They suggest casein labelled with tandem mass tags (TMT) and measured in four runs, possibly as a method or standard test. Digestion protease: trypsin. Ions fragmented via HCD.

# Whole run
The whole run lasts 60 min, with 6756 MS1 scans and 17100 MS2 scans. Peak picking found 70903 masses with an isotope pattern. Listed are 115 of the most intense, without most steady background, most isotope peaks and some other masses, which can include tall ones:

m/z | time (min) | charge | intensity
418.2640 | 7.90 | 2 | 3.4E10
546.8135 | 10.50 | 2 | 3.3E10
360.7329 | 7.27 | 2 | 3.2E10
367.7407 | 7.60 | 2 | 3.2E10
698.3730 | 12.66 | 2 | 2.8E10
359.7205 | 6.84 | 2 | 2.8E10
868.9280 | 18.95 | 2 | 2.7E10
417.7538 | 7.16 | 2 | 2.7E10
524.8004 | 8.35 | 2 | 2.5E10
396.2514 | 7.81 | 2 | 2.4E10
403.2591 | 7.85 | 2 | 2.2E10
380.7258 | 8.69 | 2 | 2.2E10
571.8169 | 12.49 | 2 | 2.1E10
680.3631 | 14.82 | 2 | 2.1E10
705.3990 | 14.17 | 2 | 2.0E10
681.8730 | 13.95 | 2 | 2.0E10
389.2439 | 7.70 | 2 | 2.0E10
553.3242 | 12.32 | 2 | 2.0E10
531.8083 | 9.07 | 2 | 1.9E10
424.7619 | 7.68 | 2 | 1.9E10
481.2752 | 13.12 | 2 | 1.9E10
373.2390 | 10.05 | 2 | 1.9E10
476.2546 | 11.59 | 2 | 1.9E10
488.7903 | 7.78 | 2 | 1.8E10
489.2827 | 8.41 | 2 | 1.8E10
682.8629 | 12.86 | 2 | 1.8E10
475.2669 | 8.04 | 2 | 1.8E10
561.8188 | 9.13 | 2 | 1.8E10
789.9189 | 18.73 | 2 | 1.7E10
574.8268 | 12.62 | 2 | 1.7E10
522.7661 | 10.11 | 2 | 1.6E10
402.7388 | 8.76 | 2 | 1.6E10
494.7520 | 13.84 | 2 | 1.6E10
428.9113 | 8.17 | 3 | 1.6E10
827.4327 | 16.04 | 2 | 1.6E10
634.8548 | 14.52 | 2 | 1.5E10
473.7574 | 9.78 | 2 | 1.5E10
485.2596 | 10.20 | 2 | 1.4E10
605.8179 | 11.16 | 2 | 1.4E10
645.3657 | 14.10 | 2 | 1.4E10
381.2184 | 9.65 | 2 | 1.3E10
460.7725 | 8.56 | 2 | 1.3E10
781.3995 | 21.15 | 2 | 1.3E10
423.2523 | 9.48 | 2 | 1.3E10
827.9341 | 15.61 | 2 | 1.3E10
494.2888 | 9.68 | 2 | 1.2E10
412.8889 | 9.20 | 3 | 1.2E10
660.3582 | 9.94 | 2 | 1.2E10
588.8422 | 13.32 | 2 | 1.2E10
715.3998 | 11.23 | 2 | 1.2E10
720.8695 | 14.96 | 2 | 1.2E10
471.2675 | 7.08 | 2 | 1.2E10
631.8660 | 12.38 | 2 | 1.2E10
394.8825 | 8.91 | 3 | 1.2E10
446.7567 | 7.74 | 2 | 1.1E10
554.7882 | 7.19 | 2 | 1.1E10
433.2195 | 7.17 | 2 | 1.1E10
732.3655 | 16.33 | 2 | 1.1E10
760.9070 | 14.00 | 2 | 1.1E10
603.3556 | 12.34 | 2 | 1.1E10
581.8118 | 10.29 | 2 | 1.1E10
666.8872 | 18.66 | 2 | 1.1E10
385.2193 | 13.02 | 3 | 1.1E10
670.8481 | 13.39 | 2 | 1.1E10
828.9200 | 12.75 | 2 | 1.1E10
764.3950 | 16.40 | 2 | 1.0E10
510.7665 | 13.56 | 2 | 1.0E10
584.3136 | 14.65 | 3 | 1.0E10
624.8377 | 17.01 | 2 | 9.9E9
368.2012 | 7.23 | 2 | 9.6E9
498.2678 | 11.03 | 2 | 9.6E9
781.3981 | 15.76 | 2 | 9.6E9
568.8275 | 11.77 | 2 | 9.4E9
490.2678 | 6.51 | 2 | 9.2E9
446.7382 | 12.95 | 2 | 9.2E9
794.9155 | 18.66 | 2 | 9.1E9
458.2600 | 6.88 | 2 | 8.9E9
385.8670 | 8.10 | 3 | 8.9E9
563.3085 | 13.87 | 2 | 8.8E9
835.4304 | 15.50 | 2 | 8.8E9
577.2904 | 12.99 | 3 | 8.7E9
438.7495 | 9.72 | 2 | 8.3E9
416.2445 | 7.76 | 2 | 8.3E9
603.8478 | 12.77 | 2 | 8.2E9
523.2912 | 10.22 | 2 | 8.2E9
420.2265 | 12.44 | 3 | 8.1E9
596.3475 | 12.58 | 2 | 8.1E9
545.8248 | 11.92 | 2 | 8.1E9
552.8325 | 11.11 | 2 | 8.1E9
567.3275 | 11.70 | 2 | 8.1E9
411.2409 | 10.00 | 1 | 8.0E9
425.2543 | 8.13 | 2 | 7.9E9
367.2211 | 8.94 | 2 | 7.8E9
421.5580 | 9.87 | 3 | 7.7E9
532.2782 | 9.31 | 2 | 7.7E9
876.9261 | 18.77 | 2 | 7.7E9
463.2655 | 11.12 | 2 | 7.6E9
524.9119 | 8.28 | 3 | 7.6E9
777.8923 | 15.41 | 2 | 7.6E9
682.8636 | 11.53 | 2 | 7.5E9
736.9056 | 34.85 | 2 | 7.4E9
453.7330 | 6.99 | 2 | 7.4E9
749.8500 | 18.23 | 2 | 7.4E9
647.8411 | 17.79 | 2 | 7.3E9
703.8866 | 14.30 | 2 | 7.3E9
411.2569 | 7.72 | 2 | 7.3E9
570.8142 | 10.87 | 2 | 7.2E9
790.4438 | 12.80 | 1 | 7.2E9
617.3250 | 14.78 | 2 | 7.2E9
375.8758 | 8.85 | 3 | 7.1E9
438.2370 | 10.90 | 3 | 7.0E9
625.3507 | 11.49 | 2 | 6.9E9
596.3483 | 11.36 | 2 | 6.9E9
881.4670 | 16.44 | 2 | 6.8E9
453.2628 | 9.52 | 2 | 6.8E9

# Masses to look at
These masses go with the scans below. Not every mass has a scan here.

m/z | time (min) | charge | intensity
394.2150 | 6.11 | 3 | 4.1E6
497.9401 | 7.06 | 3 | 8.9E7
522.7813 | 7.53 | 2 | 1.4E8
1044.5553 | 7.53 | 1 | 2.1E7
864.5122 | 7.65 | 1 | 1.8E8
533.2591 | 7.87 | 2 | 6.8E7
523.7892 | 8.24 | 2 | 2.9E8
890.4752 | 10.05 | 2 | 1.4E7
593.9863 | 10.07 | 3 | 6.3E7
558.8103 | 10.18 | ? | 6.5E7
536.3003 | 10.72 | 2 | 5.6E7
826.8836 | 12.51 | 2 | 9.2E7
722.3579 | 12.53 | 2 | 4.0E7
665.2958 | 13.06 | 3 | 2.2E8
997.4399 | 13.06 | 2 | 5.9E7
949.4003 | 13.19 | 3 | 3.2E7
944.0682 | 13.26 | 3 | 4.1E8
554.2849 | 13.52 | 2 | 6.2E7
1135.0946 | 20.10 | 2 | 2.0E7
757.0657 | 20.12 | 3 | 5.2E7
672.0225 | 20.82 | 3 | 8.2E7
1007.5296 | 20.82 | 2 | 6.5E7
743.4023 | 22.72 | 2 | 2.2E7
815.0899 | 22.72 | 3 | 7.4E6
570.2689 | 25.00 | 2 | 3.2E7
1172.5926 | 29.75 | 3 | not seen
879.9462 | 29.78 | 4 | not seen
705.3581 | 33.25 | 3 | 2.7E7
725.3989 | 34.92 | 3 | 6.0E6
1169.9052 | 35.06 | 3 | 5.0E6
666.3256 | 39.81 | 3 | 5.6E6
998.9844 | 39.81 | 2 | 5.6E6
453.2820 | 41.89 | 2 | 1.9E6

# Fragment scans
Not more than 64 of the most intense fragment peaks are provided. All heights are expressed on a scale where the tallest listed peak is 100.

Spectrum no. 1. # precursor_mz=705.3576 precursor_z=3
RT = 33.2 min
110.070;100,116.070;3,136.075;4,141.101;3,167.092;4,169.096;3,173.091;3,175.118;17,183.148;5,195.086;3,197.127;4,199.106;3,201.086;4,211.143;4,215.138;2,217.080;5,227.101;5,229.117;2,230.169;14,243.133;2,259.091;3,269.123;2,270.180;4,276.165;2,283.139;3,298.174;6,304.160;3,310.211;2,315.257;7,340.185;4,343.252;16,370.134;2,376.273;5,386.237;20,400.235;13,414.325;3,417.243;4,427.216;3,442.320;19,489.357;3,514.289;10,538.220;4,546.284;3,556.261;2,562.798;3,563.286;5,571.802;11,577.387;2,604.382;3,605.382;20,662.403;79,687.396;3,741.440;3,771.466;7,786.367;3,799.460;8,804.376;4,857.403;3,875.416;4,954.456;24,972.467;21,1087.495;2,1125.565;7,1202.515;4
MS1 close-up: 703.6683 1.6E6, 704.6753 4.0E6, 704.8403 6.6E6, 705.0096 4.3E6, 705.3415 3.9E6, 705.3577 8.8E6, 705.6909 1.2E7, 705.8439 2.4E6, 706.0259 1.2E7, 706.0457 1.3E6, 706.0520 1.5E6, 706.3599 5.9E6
Likeliest peptide: none found

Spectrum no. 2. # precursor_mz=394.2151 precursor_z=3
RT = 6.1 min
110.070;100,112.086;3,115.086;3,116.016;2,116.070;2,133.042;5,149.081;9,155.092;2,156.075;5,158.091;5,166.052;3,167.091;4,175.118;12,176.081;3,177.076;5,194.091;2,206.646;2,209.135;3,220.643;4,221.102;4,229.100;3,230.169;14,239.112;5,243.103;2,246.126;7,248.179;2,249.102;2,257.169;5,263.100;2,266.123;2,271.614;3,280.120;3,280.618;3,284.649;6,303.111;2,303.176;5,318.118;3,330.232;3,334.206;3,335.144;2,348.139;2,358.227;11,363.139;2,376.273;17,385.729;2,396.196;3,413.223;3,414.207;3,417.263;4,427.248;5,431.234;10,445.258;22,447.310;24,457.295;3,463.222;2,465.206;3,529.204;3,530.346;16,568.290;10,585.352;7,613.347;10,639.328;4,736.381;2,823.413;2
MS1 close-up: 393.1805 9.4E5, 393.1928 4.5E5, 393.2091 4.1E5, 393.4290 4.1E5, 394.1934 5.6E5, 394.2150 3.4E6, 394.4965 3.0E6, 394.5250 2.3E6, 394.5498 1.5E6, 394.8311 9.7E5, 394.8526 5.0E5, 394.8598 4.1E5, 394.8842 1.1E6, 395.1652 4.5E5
Likeliest peptide: (+229.16)-QSPAHQQR (prob. 99%)
Peak assignments:
* 110.070 = imm. H
* 112.086 = imm. R-NH3
* 158.091 = y1-NH3
* 175.118 = y1
* 230.169 = whole tag
* 266.123 = int HQ
* 284.649 = y4++
* 303.176 = y2
* 330.232 = a1
* 358.227 = b1
* 413.223 = y3-H2O
* 414.207 = y3-NH3
* 417.263 = a2
* 427.248 = b2-H2O
* 431.234 = y3
* 445.258 = b2
* 568.290 = y4
* 585.352 = a4
* 613.347 = b4
* 639.328 = y5
* 736.381 = y6
* 823.413 = y7

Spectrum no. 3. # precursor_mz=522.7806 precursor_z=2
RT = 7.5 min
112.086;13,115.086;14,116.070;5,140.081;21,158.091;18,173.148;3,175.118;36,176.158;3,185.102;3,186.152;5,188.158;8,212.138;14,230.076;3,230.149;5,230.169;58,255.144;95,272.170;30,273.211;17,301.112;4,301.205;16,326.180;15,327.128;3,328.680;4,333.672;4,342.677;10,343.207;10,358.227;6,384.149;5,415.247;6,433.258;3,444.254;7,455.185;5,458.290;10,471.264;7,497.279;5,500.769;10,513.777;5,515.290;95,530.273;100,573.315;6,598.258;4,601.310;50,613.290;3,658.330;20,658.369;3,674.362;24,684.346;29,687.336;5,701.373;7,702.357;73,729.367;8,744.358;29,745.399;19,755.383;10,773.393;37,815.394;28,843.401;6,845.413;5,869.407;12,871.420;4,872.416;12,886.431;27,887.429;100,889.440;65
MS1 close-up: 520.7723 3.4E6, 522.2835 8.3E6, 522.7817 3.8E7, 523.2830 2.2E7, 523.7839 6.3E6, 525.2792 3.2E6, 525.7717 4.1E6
Likeliest peptide: (+229.16)-AGGDATAPR (prob. 99%)
Peak assignments:
* 112.086 = imm. R-NH3
* 158.091 = y1-NH3
* 175.118 = y1
* 230.076 = int GGD
* 230.169 = whole tag
* 255.144 = y2-NH3
* 272.170 = y2
* 273.211 = a1
* 301.112 = int GGDA
* 301.205 = b1
* 326.180 = y3-NH3
* 343.207 = y3
* 358.227 = b2
* 415.247 = b3
* 444.254 = y4
* 497.279 = y5-H2O
* 513.777 = precursor-H2O++
* 515.290 = y5
* 530.273 = b4
* 573.315 = a5
* 601.310 = b5
* 613.290 = y6-NH3
* 674.362 = a6
* 684.346 = b6-H2O
* 687.336 = y7
* 702.357 = b6
* 744.358 = y8
* 745.399 = a7
* 755.383 = b7-H2O
* 773.393 = b7

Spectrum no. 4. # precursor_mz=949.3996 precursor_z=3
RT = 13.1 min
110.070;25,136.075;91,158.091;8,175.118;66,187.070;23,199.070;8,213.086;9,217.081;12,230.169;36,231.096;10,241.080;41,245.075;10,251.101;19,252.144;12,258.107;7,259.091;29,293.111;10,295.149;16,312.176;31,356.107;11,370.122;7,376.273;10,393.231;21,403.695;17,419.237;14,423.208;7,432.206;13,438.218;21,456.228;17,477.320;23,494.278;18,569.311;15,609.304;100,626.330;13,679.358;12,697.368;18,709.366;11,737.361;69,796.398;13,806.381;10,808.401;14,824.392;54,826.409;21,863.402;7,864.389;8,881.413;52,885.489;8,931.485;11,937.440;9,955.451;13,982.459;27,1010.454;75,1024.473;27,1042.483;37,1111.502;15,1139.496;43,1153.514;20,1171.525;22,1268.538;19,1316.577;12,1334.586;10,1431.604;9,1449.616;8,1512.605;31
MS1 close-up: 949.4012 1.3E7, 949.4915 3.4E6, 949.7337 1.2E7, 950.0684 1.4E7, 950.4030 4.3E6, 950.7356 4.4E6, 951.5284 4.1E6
Likeliest peptide: no confident match

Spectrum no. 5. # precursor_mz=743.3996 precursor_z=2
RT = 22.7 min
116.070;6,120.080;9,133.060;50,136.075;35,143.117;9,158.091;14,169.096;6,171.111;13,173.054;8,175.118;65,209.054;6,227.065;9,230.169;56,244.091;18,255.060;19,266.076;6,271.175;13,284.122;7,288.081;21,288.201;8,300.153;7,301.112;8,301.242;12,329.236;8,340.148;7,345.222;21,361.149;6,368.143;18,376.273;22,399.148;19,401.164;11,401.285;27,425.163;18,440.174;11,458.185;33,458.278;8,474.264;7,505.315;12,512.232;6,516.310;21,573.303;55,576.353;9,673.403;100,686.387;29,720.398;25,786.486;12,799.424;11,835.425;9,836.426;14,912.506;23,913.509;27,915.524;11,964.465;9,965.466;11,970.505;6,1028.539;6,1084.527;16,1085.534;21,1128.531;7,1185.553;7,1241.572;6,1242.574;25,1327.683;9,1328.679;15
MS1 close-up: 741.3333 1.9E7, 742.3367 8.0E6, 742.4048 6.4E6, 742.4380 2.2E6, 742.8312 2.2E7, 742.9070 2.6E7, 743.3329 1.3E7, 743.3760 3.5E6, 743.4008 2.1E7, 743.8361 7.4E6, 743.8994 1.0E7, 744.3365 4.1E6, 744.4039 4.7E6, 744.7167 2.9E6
Likeliest peptide: (+229.16)-VEDLPADDILR isolated at M+1 (prob. 35%); else another sequence or form (prob. 65%)
Peak assignments:
* 158.091 = y1-NH3
* 175.118 = y1
* 230.169 = whole tag
* 271.175 = y2-NH3
* 284.122 = int PAD
* 288.201 = y2
* 301.242 = a1
* 329.236 = b1
* 399.148 = int PADD
* 401.285 = y3
* 458.278 = b2
* 512.232 = int PADDI
* 516.310 = y4
* 573.303 = b3
* 686.387 = b4
* 799.424 = y7
* 912.506 = y8
* 913.509 = y8 iso1
* 1084.527 = b8
* 1085.534 = b8 iso1

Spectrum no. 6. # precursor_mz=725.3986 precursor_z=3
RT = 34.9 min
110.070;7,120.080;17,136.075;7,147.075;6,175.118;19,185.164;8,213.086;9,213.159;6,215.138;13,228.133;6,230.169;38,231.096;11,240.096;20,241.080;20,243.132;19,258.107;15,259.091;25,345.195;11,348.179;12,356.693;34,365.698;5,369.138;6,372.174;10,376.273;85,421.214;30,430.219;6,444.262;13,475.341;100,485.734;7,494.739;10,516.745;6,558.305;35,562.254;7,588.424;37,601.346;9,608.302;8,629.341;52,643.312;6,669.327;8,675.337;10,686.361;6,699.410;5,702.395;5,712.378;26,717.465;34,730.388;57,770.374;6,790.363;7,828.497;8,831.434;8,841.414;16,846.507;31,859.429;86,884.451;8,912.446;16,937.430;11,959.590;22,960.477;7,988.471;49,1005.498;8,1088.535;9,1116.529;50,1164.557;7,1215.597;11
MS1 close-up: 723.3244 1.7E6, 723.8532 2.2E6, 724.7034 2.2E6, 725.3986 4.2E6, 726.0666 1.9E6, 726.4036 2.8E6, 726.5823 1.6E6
Likeliest peptide: (+229.16)-DVNATEEQVLEEIVK(+229.16) (prob. 99%)
Peak assignments:
* 185.164 = int VL-CO
* 213.086 = int TE-H2O
* 213.159 = int VL
* 215.138 = int LE-CO
* 228.133 = int QV
* 230.169 = whole tag
* 231.096 = int TE
* 240.096 = int EQ-H2O
* 241.080 = int EE-H2O
* 243.132 = int LE
* 258.107 = int EQ
* 259.091 = int EE
* 345.195 = b1
* 372.174 = int LEE
* 376.273 = y1
* 444.262 = b2
* 475.341 = y2
* 558.305 = b3
* 588.424 = y3
* 601.346 = a4
* 629.341 = b4
* 702.395 = a5
* 712.378 = b5-H2O
* 717.465 = y4
* 730.388 = b5
* 828.497 = y5-H2O
* 831.434 = a6
* 841.414 = b6-H2O
* 846.507 = y5
* 859.429 = b6
* 959.590 = y6
* 960.477 = a7
* 988.471 = b7
* 1088.535 = a8
* 1116.529 = b8
* 1215.597 = b9

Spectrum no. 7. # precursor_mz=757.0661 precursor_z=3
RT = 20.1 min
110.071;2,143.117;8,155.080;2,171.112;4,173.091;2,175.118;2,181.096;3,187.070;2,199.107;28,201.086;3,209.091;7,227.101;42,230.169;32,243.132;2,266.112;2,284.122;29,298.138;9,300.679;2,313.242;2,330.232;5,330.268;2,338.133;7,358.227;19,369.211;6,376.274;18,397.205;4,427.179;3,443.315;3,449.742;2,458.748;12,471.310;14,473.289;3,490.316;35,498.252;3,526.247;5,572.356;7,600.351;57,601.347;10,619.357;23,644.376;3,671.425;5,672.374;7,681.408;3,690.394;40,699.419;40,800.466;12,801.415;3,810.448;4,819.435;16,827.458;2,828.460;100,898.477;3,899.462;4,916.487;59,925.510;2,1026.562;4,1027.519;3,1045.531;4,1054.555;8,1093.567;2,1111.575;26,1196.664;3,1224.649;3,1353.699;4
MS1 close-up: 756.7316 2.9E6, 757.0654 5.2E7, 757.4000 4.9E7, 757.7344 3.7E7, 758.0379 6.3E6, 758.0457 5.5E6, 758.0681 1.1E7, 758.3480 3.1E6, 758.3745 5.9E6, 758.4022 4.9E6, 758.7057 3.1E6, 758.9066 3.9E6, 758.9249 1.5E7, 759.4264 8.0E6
Likeliest peptide: (+229.16)-QLEVEPEGLEPEAENK(+229.16) (prob. 99%)
Peak assignments:
* 143.117 = int GL-CO
* 171.112 = int GL
* 173.091 = int EA-CO
* 187.070 = int EG
* 199.107 = int EP-CO
* 201.086 = int EA
* 209.091 = int EP-H2O
* 227.101 = int EP
* 230.169 = whole tag
* 243.132 = int LE
* 266.112 = int PEG-H2O
* 284.122 = int PEG
* 298.138 = int PEA
* 330.232 = a1
* 358.227 = b1
* 376.274 = y1
* 397.205 = int PEGL
* 427.179 = int EPEA
* 443.315 = a2
* 449.742 = y6-H2O++
* 458.748 = y6++
* 471.310 = b2
* 473.289 = y2-NH3
* 490.316 = y2
* 526.247 = int PEGLE
* 572.356 = a3
* 600.351 = b3
* 601.347 = y3-H2O
* 619.357 = y3
* 671.425 = a4
* 681.408 = b4-H2O
* 690.394 = y4
* 699.419 = b4
* 800.466 = a5
* 810.448 = b5-H2O
* 819.435 = y5
* 828.460 = b5
* 898.477 = y6-H2O
* 899.462 = y6-NH3
* 916.487 = y6
* 925.510 = b6
* 1026.562 = a7
* 1027.519 = y7-H2O
* 1045.531 = y7
* 1054.555 = b7
* 1093.567 = b8-H2O
* 1111.575 = b8
* 1196.664 = a9
* 1224.649 = b9
* 1353.699 = b10

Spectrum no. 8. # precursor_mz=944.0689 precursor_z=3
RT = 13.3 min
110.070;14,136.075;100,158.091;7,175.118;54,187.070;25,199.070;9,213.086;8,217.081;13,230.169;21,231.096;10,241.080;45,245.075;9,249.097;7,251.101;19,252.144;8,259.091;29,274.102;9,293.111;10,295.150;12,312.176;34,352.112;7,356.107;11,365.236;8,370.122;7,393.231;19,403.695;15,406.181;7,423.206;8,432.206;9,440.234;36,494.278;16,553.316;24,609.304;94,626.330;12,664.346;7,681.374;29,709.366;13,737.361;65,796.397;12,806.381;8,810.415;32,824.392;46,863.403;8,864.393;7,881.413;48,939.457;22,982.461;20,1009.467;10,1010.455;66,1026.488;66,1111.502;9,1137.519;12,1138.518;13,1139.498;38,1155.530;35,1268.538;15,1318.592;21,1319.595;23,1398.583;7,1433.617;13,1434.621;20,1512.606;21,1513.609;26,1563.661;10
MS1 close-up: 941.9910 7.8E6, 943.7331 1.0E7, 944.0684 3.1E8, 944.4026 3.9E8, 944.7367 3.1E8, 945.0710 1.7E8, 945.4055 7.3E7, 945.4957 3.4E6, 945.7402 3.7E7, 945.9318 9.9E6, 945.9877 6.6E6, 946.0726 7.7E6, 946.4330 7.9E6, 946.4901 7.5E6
Likeliest peptide: (+229.16)-YTDQSGEEEEDYESEEQIQHR (prob. 50%); else (+229.16)-YTDQSGEEEEDYESEEQLQHR (prob. 50%)
These differ only by I and L, which have the same mass.
Peak assignments (first sequence):
* 110.070 = imm. H
* 136.075 = imm. Y
* 158.091 = y1-NH3
* 175.118 = y1
* 187.070 = int GE
* 199.070 = int TD-H2O
* 217.081 = int TD
* 230.169 = whole tag
* 231.096 = int EE-CO
* 241.080 = int EE-H2O
* 245.075 = int ED
* 259.091 = int EE
* 274.102 = int SGE
* 293.111 = int YE
* 295.150 = y2-NH3
* 312.176 = y2
* 365.236 = a1
* 393.231 = b1
* 423.206 = y3-NH3
* 440.234 = y3
* 494.278 = b2
* 553.316 = y4
* 609.304 = b3
* 664.346 = y5-NH3
* 681.374 = y5
* 709.366 = a4
* 737.361 = b4
* 796.397 = a5
* 806.381 = b5-H2O
* 810.415 = y6
* 824.392 = b5
* 863.403 = b6-H2O
* 864.393 = b6-NH3
* 881.413 = b6
* 939.457 = y7
* 982.461 = a7
* 1009.467 = y8-NH3
* 1010.455 = b7
* 1026.488 = y8
* 1111.502 = a8
* 1137.519 = y9-H2O
* 1138.518 = y9-H2O iso1
* 1139.498 = b8
* 1155.530 = y9
* 1268.538 = b9
* 1318.592 = y10
* 1319.595 = y10 iso1
* 1433.617 = y11
* 1434.621 = y11 iso1
* 1512.606 = b11
* 1513.609 = b11 iso1

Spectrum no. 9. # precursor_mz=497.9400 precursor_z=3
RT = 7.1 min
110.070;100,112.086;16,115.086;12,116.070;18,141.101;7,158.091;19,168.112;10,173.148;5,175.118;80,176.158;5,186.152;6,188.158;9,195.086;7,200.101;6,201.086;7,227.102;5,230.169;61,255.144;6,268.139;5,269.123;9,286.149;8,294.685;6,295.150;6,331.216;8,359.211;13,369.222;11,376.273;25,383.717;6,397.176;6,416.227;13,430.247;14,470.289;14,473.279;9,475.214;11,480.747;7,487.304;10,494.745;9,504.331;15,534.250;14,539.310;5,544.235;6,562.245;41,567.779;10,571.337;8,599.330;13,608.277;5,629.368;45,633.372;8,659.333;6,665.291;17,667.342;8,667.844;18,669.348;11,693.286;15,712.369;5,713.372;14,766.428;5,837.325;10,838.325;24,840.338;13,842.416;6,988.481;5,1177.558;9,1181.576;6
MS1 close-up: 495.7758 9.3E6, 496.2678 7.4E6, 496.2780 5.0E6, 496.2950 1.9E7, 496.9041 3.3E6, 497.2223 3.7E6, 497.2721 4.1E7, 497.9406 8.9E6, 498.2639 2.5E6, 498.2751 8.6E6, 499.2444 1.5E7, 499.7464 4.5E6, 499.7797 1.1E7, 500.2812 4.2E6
Likeliest peptide: (+229.16)-TRENEEQK(+229.16) (prob. 90%)
Peak assignments:
* 112.086 = imm. R-NH3
* 230.169 = whole tag
* 331.216 = b1
* 376.273 = y1
* 470.289 = b2-NH3
* 487.304 = y2-NH3
* 494.745 = b6++
* 504.331 = y2
* 599.330 = b3-NH3
* 633.372 = y3
* 713.372 = b4-NH3
* 842.416 = b5-NH3
* 988.481 = b6

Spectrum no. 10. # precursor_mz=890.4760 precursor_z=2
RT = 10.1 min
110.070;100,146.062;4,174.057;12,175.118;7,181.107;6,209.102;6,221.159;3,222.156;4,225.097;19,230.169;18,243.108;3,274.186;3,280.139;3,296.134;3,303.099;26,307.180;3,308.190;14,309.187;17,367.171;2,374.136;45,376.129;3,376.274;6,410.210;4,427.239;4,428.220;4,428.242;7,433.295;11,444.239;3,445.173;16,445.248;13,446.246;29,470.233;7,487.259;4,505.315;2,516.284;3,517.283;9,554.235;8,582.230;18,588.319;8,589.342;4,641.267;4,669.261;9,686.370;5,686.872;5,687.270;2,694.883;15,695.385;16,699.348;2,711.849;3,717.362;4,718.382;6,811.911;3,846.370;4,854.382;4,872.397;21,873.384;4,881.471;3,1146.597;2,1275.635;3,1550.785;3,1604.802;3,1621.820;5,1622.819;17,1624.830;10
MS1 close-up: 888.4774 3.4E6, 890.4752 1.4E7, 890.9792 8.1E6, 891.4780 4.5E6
Likeliest peptide: (+229.16)-DEEGK(+229.16)EEEK(+229.16) (prob. 90%)
Peak assignments:
* 230.169 = whole tag
* 376.274 = y1
* 446.246 = a2
* 505.315 = y2
* 589.342 = y6++
* 718.382 = y8++
* 881.471 = precursor-H2O++
* 1146.597 = b6
* 1275.635 = b7

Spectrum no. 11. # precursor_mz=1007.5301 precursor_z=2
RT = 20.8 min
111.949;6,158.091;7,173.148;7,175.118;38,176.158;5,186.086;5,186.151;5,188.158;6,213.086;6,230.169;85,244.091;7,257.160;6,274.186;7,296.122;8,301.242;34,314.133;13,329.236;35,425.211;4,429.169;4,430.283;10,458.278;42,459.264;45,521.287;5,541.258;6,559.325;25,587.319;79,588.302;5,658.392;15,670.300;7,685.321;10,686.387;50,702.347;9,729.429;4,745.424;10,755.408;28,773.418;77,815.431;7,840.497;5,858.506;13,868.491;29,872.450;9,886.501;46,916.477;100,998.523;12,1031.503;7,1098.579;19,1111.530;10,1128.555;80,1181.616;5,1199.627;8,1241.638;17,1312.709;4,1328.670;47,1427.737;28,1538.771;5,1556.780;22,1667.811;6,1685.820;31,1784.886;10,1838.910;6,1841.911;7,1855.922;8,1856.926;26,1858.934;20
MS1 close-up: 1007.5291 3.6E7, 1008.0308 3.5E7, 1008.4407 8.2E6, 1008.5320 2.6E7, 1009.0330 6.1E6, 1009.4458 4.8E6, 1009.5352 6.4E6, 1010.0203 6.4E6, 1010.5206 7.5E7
Likeliest peptide: (+229.16)-VEEVSLPDTINEGQVR (prob. 99%)
Peak assignments:
* 158.091 = y1-NH3
* 175.118 = y1
* 186.086 = int GQ
* 213.086 = int PD
* 230.169 = whole tag
* 244.091 = int NE
* 257.160 = y2-NH3
* 274.186 = y2
* 296.122 = int PDT-H2O
* 301.242 = a1
* 314.133 = int PDT
* 329.236 = b1
* 429.169 = int NEGQ
* 430.283 = a2
* 458.278 = b2
* 459.264 = y4
* 541.258 = int PDTIN
* 559.325 = a3
* 587.319 = b3
* 588.302 = y5
* 658.392 = a4
* 670.300 = int PDTINE
* 685.321 = y6-NH3
* 686.387 = b4
* 702.347 = y6
* 745.424 = a5
* 755.408 = b5-H2O
* 773.418 = b5
* 815.431 = y7
* 858.506 = a6
* 868.491 = b6-H2O
* 886.501 = b6
* 916.477 = y8
* 998.523 = precursor-H2O++
* 1031.503 = y9
* 1098.579 = b8
* 1111.530 = y10-NH3
* 1128.555 = y10
* 1181.616 = b9-H2O
* 1199.627 = b9
* 1241.638 = y11
* 1312.709 = b10
* 1328.670 = y12
* 1427.737 = y13
* 1538.771 = b12-NH3
* 1556.780 = y14
* 1667.811 = y15-H2O
* 1685.820 = y15

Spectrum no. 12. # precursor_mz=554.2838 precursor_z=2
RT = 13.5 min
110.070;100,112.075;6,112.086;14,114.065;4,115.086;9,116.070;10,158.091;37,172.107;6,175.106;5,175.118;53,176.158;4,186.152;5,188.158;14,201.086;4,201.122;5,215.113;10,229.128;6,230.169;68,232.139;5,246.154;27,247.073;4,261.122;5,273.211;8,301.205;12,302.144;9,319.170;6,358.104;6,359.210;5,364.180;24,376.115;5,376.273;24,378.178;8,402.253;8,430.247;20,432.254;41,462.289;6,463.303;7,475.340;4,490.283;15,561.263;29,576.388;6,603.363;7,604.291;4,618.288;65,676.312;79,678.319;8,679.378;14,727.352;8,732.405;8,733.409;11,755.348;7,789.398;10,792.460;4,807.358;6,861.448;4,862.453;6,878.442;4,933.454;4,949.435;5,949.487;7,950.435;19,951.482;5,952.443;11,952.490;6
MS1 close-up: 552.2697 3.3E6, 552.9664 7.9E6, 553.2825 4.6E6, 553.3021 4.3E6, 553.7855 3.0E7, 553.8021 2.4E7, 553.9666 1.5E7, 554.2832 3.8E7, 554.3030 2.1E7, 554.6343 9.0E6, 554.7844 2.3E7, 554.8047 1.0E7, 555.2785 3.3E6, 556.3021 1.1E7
Likeliest peptide: (+229.16)-AEMDLSGR (prob. 99%)
Peak assignments:
* 112.086 = imm. R-NH3
* 158.091 = y1-NH3
* 175.118 = y1
* 215.113 = y2-NH3
* 230.169 = whole tag
* 232.139 = y2
* 273.211 = a1
* 301.205 = b1
* 302.144 = y3-NH3
* 319.170 = y3
* 358.104 = int EMD-H2O
* 376.115 = int EMD
* 402.253 = a2
* 430.247 = b2
* 432.254 = y4
* 676.312 = b4
* 678.319 = y6
* 789.398 = b5
* 807.358 = y7
* 933.454 = b7

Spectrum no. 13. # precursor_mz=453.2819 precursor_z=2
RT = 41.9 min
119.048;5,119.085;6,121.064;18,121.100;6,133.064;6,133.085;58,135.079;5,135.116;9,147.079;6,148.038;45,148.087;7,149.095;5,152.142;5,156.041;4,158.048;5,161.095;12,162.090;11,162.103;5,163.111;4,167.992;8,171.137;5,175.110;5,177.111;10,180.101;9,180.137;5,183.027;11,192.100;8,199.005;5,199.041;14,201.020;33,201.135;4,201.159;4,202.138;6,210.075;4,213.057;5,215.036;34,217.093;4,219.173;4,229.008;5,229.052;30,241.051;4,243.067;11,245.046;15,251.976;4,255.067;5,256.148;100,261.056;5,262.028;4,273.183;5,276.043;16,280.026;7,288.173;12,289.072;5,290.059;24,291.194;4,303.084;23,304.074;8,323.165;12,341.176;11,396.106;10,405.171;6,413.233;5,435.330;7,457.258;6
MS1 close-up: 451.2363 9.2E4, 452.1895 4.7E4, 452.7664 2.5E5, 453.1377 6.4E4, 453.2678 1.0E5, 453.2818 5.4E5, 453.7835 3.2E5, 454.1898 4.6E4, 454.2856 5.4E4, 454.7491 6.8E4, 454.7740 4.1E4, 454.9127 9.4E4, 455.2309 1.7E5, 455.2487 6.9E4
Likeliest peptide: none found

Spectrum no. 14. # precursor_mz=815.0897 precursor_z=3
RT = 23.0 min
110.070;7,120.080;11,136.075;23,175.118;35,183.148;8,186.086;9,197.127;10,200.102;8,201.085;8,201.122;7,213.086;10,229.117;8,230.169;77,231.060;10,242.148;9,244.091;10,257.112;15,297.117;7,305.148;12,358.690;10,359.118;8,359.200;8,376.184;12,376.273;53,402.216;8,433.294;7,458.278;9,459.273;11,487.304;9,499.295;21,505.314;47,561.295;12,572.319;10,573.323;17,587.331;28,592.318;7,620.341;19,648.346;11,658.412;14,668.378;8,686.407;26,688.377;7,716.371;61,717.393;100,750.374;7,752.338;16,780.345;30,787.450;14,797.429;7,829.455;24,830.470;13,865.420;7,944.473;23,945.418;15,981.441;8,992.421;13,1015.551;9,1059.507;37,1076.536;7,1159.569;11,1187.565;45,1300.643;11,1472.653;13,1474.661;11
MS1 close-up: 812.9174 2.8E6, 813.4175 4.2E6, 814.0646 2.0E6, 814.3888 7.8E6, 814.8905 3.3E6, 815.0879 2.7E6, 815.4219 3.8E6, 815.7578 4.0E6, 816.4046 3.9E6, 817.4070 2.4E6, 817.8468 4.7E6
Likeliest peptide: (+229.16)-AGTQELDDQIQANLPDEK(+229.16) (prob. 99%)
Peak assignments:
* 186.086 = int AN
* 200.102 = int QA
* 201.122 = int LD-CO
* 213.086 = int PD
* 229.117 = int LD
* 230.169 = whole tag
* 231.060 = int DD
* 242.148 = int QI
* 244.091 = int DQ
* 359.118 = int DDQ
* 359.200 = y4++
* 376.273 = y1
* 459.273 = b3
* 487.304 = y2-H2O
* 505.314 = y2
* 587.331 = b4
* 620.341 = y3
* 688.377 = a5
* 716.371 = b5
* 717.393 = y4
* 829.455 = b6
* 830.470 = y5
* 944.473 = b7
* 1015.551 = y7
* 1059.507 = b8
* 1159.569 = a9
* 1187.565 = b9
* 1300.643 = b10

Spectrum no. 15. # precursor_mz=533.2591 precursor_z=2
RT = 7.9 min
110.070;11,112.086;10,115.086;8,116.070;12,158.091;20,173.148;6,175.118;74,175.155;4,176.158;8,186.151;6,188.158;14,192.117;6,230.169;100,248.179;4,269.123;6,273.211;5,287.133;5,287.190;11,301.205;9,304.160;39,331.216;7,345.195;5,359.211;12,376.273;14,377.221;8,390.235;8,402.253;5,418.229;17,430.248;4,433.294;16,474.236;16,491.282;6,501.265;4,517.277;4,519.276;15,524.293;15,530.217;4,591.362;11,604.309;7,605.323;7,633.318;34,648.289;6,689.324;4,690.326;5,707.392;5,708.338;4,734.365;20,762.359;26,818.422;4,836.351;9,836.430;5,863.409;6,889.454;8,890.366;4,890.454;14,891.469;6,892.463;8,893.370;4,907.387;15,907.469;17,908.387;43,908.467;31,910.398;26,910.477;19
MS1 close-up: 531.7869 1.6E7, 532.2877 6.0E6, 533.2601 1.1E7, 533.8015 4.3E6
Likeliest peptide: (+229.16)-GMTNEER (prob. 99%)
Peak assignments:
* 112.086 = imm. R-NH3
* 158.091 = y1-NH3
* 175.118 = y1
* 230.169 = whole tag
* 287.133 = y2-NH3
* 287.190 = b1
* 304.160 = y2
* 390.235 = a2
* 418.229 = b2
* 491.282 = a3
* 501.265 = b3-H2O
* 519.276 = b3
* 530.217 = y4-NH3
* 605.323 = a4
* 633.318 = b4
* 648.289 = y5
* 734.365 = a5
* 762.359 = b5

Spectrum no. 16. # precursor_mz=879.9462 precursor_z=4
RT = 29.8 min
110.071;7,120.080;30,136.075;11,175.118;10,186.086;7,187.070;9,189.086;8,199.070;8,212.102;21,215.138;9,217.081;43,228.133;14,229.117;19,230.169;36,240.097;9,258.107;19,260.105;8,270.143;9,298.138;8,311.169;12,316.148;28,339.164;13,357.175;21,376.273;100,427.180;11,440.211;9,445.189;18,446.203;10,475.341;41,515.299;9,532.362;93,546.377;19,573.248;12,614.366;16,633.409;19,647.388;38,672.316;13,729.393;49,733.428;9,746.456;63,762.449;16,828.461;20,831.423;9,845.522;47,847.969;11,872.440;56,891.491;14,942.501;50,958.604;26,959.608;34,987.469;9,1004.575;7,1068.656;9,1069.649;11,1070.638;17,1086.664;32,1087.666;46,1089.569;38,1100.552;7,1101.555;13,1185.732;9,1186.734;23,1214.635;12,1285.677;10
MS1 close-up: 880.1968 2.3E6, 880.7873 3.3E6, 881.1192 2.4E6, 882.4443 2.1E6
Likeliest peptide: (+229.16)-EVGVDVNFPNVEANVQAGAGEGELEESAVK(+229.16) isolated at M+1 (prob. 75%); else (+229.16)-EVGVDVNFPNVEAN(+0.98)VQAGAGEGELEESAVK(+229.16) (prob. 5%); else (+229.16)-EVGVDVNFPN(+0.98)VEANVQAGAGEGELEESAVK(+229.16) (prob. 5%)
Either deamidation, or the instrument picked a heavier isotope.
Peak assignments (first sequence):
* 120.080 = imm. F
* 186.086 = int GAG
* 230.169 = whole tag
* 240.097 = int AGE-H2O
* 258.107 = int AGE
* 311.169 = int PNV
* 376.273 = y1
* 440.211 = int PNVE
* 475.341 = y2
* 515.299 = b3
* 546.377 = y3
* 614.366 = b4
* 633.409 = y4
* 729.393 = b5
* 762.449 = y5
* 828.461 = b6
* 891.491 = y6
* 942.501 = b7
* 1004.575 = y7
* 1089.569 = b8

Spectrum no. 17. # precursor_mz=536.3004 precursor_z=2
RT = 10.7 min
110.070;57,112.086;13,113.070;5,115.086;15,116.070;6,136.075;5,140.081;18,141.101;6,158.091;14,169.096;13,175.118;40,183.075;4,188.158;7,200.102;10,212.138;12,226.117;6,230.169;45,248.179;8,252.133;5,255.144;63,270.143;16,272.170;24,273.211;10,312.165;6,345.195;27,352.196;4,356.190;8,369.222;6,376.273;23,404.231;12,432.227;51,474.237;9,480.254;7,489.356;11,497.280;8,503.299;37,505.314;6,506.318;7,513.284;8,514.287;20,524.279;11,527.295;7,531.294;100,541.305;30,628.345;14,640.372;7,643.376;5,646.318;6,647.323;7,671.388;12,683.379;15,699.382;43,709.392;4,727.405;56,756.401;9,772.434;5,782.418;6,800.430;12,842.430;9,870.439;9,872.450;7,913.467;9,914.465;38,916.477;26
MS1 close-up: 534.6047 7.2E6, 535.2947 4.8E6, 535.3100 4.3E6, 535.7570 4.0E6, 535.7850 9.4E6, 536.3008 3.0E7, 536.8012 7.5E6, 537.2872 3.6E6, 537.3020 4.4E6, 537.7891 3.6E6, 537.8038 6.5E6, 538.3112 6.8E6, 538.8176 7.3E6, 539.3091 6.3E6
Likeliest peptide: (+229.16)-DSVPATPR (prob. 99%)
Peak assignments:
* 112.086 = imm. R-NH3
* 141.101 = int PA-CO
* 158.091 = y1-NH3
* 169.096 = int PA
* 175.118 = y1
* 230.169 = whole tag
* 252.133 = int PAT-H2O
* 255.144 = y2-NH3
* 270.143 = int PAT
* 272.170 = y2
* 345.195 = b1
* 356.190 = y3-NH3
* 404.231 = a2
* 432.227 = b2
* 503.299 = a3
* 513.284 = b3-H2O
* 524.279 = y5-NH3
* 527.295 = precursor-H2O++
* 531.294 = b3
* 541.305 = y5
* 628.345 = b4
* 640.372 = y6
* 671.388 = a5
* 699.382 = b5
* 709.392 = y7-H2O
* 727.405 = y7
* 772.434 = a6
* 782.418 = b6-H2O
* 800.430 = b6

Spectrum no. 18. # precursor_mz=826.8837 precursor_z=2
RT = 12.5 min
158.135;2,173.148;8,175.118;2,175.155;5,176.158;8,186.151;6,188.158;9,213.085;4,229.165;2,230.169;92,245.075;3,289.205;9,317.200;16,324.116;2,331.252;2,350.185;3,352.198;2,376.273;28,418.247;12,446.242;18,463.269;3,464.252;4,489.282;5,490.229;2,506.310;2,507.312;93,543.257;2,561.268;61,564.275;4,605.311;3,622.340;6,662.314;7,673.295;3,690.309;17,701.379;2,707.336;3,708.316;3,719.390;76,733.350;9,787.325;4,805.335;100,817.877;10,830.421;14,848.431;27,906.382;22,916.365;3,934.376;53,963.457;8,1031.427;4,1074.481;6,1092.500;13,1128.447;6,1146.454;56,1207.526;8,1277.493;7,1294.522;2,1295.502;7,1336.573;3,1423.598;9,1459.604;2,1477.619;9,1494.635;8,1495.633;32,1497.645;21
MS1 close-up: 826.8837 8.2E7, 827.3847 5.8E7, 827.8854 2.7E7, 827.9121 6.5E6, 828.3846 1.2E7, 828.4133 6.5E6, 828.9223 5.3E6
Likeliest peptide: (+229.16)-SEDEDEPDMK(+229.16) (prob. 99%)
Peak assignments:
* 213.085 = int PD
* 230.169 = whole tag
* 245.075 = int ED
* 289.205 = a1
* 317.200 = b1
* 376.273 = y1
* 418.247 = a2
* 446.242 = b2
* 507.312 = y2
* 543.257 = b3-H2O
* 561.268 = b3
* 605.311 = y3-NH3
* 622.340 = y3
* 662.314 = a4
* 690.309 = b4
* 701.379 = y4-H2O
* 719.390 = y4
* 787.325 = b5-H2O
* 805.335 = b5
* 817.877 = precursor-H2O++
* 830.421 = y5-H2O
* 848.431 = y5
* 906.382 = a6
* 916.365 = b6-H2O
* 934.376 = b6
* 963.457 = y6
* 1031.427 = b7
* 1074.481 = y7-H2O
* 1092.500 = y7
* 1128.447 = b8-H2O
* 1146.454 = b8
* 1207.526 = y8
* 1277.493 = b9
* 1336.573 = y9

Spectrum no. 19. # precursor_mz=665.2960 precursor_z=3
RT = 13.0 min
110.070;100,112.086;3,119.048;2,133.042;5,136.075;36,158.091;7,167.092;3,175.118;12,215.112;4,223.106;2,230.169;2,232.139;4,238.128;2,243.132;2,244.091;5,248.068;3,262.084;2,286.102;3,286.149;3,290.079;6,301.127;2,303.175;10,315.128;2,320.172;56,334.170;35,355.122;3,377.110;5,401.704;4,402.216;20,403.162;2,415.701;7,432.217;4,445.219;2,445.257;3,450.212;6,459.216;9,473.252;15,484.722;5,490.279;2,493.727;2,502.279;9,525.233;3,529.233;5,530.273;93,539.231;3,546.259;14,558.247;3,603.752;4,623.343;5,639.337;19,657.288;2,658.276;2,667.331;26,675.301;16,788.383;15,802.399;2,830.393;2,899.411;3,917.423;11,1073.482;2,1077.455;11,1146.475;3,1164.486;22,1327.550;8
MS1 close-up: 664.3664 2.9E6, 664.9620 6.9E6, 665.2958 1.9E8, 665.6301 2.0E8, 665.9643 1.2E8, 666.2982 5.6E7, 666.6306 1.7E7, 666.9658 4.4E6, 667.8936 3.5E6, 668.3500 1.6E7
Likeliest peptide: (+229.16)-GDAGHYSC(+57.02)EIENEAGR (prob. 99%)
Peak assignments:
* 110.070 = imm. H
* 112.086 = imm. R-NH3
* 133.042 = imm. C(cam)
* 136.075 = imm. Y
* 158.091 = y1-NH3
* 175.118 = y1
* 215.112 = y2-NH3
* 230.169 = whole tag
* 232.139 = y2
* 243.132 = int EI
* 244.091 = int EN
* 248.068 = int SC(+57.02)
* 262.084 = int C(+57.02)E-CO
* 286.149 = y3-NH3
* 290.079 = int C(+57.02)E
* 301.127 = int HY
* 303.175 = y3
* 315.128 = int NEA
* 334.170 = b5++
* 377.110 = int SC(+57.02)E
* 402.216 = b2
* 403.162 = int C(+57.02)EI
* 415.701 = b6++
* 432.217 = y4
* 445.257 = a3
* 450.212 = b7-H2O++
* 459.216 = b7++
* 473.252 = b3
* 502.279 = a4
* 529.233 = y5-NH3
* 530.273 = b4
* 539.231 = b8++
* 546.259 = y5
* 603.752 = b9++
* 639.337 = a5
* 657.288 = y6-H2O
* 658.276 = y6-NH3
* 667.331 = b5
* 675.301 = y6
* 788.383 = y7
* 802.399 = a6
* 830.393 = b6
* 899.411 = b7-H2O
* 917.423 = b7
* 1077.455 = b8
* 1146.475 = y10-H2O
* 1164.486 = y10
* 1327.550 = y11

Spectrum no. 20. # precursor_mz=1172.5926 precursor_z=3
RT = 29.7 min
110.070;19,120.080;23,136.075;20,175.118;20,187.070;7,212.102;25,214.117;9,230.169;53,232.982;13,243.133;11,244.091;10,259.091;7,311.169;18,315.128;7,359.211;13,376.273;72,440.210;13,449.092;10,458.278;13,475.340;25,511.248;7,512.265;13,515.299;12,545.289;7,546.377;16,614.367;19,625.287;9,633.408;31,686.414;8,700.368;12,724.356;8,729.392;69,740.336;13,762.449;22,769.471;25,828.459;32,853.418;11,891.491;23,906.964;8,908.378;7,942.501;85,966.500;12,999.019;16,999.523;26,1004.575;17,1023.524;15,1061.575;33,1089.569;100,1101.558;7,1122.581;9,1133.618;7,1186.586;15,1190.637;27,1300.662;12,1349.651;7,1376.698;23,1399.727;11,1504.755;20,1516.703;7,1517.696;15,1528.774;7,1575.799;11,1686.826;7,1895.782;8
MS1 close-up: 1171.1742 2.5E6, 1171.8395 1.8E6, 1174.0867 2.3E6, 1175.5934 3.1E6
Likeliest peptide: (+229.16)-EVGVDVNFPNVEANVQAGAGEGELEESAVK(+229.16) (prob. 99%)
Peak assignments:
* 120.080 = imm. F
* 187.070 = int GE
* 212.102 = int PN
* 214.117 = int VN
* 230.169 = whole tag
* 243.133 = int EL
* 244.091 = int GEG
* 259.091 = int EE
* 311.169 = int PNV
* 315.128 = int EAN
* 359.211 = b1
* 376.273 = y1
* 440.210 = int PNVE
* 458.278 = b2
* 475.340 = y2
* 511.248 = int PNVEA
* 515.299 = b3
* 546.377 = y3
* 614.367 = b4
* 625.287 = int PNVEAN
* 633.408 = y4
* 729.392 = b5
* 762.449 = y5
* 828.459 = b6
* 891.491 = y6
* 942.501 = b7
* 1004.575 = y7
* 1061.575 = a8
* 1089.569 = b8
* 1133.618 = y8
* 1190.637 = y9
* 1300.662 = b10
* 1376.698 = y11
* 1399.727 = b11
* 1504.755 = y13
* 1528.774 = b12
* 1575.799 = y14
* 1686.826 = y15-NH3

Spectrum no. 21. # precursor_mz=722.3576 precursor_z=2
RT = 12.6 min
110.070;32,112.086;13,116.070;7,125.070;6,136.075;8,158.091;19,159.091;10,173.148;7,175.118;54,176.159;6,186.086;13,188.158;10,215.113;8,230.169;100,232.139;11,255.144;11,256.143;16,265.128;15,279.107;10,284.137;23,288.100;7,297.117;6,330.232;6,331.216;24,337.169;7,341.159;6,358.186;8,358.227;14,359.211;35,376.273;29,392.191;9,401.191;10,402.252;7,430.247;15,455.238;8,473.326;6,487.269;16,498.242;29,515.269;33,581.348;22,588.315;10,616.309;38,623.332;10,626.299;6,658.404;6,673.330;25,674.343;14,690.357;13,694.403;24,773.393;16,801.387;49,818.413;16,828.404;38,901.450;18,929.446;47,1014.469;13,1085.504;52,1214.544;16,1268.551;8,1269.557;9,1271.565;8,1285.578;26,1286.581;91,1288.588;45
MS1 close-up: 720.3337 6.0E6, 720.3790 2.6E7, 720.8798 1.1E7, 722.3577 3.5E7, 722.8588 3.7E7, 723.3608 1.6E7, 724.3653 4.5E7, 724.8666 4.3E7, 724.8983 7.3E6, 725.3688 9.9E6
Likeliest peptide: (+229.16)-EAGEGQQPWGR (prob. 99%)
Peak assignments:
* 112.086 = imm. R-NH3
* 158.091 = y1-NH3
* 159.091 = imm. W
* 175.118 = y1
* 186.086 = int GQ
* 215.113 = y2-NH3
* 230.169 = whole tag
* 232.139 = y2
* 256.143 = int PW-CO
* 284.137 = int PW
* 331.216 = a1
* 341.159 = int PWG
* 359.211 = b1
* 401.191 = y3-NH3
* 402.252 = a2
* 430.247 = b2
* 487.269 = b3
* 498.242 = y4-NH3
* 515.269 = y4
* 588.315 = a4
* 616.309 = b4
* 626.299 = y5-NH3
* 673.330 = b5
* 773.393 = a6
* 801.387 = b6
* 828.404 = y7
* 901.450 = a7
* 929.446 = b7
* 1014.469 = y9
* 1085.504 = y10

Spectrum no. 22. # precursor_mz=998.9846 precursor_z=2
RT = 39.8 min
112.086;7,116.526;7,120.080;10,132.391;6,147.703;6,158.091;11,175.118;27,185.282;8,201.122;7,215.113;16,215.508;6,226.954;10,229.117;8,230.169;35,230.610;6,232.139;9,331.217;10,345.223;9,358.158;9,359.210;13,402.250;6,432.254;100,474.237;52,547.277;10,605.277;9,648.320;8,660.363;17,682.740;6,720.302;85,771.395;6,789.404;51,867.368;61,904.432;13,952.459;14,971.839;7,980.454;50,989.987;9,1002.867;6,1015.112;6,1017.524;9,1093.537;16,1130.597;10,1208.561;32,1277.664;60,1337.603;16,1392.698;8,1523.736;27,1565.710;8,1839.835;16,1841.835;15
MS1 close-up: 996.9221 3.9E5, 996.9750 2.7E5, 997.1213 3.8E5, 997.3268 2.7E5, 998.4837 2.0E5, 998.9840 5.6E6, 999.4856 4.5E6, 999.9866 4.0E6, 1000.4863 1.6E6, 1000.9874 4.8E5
Likeliest peptide: (+229.16)-EDMDFLLDEIDSLGR (prob. 99%)
Peak assignments:
* 112.086 = imm. R-NH3
* 120.080 = imm. F
* 158.091 = y1-NH3
* 175.118 = y1
* 201.122 = int SL
* 215.113 = y2-NH3
* 229.117 = int LD
* 230.169 = whole tag
* 232.139 = y2
* 331.217 = a1
* 345.223 = y3
* 358.158 = int LDE
* 359.210 = b1
* 432.254 = y4
* 474.237 = b2
* 547.277 = y5
* 605.277 = b3
* 660.363 = y6
* 720.302 = b4
* 771.395 = y7-H2O
* 789.404 = y7
* 867.368 = b5
* 904.432 = y8
* 952.459 = a6
* 980.454 = b6
* 989.987 = precursor-H2O++
* 1093.537 = b7
* 1130.597 = y10
* 1208.561 = b8
* 1277.664 = y11
* 1337.603 = b9
* 1392.698 = y12
* 1523.736 = y13
* 1565.710 = b11

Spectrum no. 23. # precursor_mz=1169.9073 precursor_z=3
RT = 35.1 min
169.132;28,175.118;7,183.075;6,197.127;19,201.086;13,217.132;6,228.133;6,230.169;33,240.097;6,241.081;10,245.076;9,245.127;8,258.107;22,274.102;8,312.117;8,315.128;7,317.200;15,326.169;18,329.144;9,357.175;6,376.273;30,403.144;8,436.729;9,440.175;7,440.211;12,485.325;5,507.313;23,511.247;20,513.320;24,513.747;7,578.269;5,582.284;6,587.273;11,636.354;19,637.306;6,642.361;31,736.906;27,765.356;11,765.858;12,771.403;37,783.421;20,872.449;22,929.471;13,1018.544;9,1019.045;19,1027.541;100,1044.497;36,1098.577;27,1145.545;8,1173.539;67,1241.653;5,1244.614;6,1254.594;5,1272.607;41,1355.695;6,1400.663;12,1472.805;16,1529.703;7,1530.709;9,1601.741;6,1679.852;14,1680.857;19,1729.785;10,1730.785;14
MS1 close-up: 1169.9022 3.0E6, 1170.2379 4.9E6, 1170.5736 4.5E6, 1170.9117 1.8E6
Likeliest peptide: (+229.16)-SPVEETGDEVQEAEVPVENAAAPFFEMK(+229.16) (prob. 99%)
Peak assignments:
* 169.132 = int PV-CO
* 183.075 = int EA-H2O
* 197.127 = int PV
* 201.086 = int EA
* 217.132 = int PF-CO
* 228.133 = int VQ
* 230.169 = whole tag
* 240.097 = int QE-H2O
* 245.076 = int DE
* 245.127 = int PF
* 258.107 = int QE
* 274.102 = int TGD
* 315.128 = int ENA
* 317.200 = b1
* 326.169 = int PVE
* 329.144 = int QEA
* 357.175 = int EVQ
* 376.273 = y1
* 403.144 = int ETGD
* 440.211 = int PVEN
* 485.325 = a3
* 507.313 = y2
* 511.247 = int PVENA
* 513.320 = b3
* 582.284 = int PVENAA
* 636.354 = y3
* 642.361 = b4
* 771.403 = b5
* 783.421 = y4
* 872.449 = b6
* 929.471 = b7
* 1027.541 = y6
* 1044.497 = b8
* 1098.577 = y7
* 1145.545 = a9
* 1173.539 = b9
* 1244.614 = a10
* 1254.594 = b10-H2O
* 1272.607 = b10
* 1400.663 = b11
* 1529.703 = b12
* 1530.709 = b12 iso1
* 1679.852 = y13
* 1680.857 = y13 iso1
* 1729.785 = b14
* 1730.785 = b14 iso1

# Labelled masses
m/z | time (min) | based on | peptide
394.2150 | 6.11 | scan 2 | (+229.16)-QSPAHQQR
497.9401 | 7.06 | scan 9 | (+229.16)-TRENEEQK(+229.16)
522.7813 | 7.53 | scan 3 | (+229.16)-AGGDATAPR
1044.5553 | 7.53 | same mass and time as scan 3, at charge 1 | (+229.16)-AGGDATAPR
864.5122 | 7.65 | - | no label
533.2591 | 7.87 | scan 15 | (+229.16)-GMTNEER
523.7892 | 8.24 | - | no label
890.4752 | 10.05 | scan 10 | (+229.16)-DEEGK(+229.16)EEEK(+229.16)
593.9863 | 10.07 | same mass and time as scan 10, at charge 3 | (+229.16)-DEEGK(+229.16)EEEK(+229.16)
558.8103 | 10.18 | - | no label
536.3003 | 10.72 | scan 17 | (+229.16)-DSVPATPR
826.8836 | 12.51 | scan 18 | (+229.16)-SEDEDEPDMK(+229.16)
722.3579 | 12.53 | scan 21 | (+229.16)-EAGEGQQPWGR
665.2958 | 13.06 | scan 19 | (+229.16)-GDAGHYSC(+57.02)EIENEAGR
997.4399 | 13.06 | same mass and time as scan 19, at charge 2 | (+229.16)-GDAGHYSC(+57.02)EIENEAGR
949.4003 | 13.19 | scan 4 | no label
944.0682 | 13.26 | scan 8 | (+229.16)-YTDQSGEEEEDYESEEQIQHR (I or L uncertain)
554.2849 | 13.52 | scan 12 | (+229.16)-AEMDLSGR
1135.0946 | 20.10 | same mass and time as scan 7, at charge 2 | (+229.16)-QLEVEPEGLEPEAENK(+229.16)
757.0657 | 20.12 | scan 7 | (+229.16)-QLEVEPEGLEPEAENK(+229.16)
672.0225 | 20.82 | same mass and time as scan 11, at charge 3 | (+229.16)-VEEVSLPDTINEGQVR
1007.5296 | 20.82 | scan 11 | (+229.16)-VEEVSLPDTINEGQVR
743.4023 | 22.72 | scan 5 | (+229.16)-VEDLPADDILR isolated at M+1 (only a guess)
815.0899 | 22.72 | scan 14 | (+229.16)-AGTQELDDQIQANLPDEK(+229.16)
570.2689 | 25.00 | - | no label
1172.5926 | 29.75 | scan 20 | (+229.16)-EVGVDVNFPNVEANVQAGAGEGELEESAVK(+229.16)
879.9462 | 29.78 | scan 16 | (+229.16)-EVGVDVNFPNVEANVQAGAGEGELEESAVK(+229.16) isolated at M+1 (uncertain)
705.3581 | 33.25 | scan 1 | no label
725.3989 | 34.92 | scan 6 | (+229.16)-DVNATEEQVLEEIVK(+229.16)
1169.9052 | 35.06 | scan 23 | (+229.16)-SPVEETGDEVQEAEVPVENAAAPFFEMK(+229.16)
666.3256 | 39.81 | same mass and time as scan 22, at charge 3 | (+229.16)-EDMDFLLDEIDSLGR
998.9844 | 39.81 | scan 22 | (+229.16)-EDMDFLLDEIDSLGR
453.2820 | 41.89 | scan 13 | no label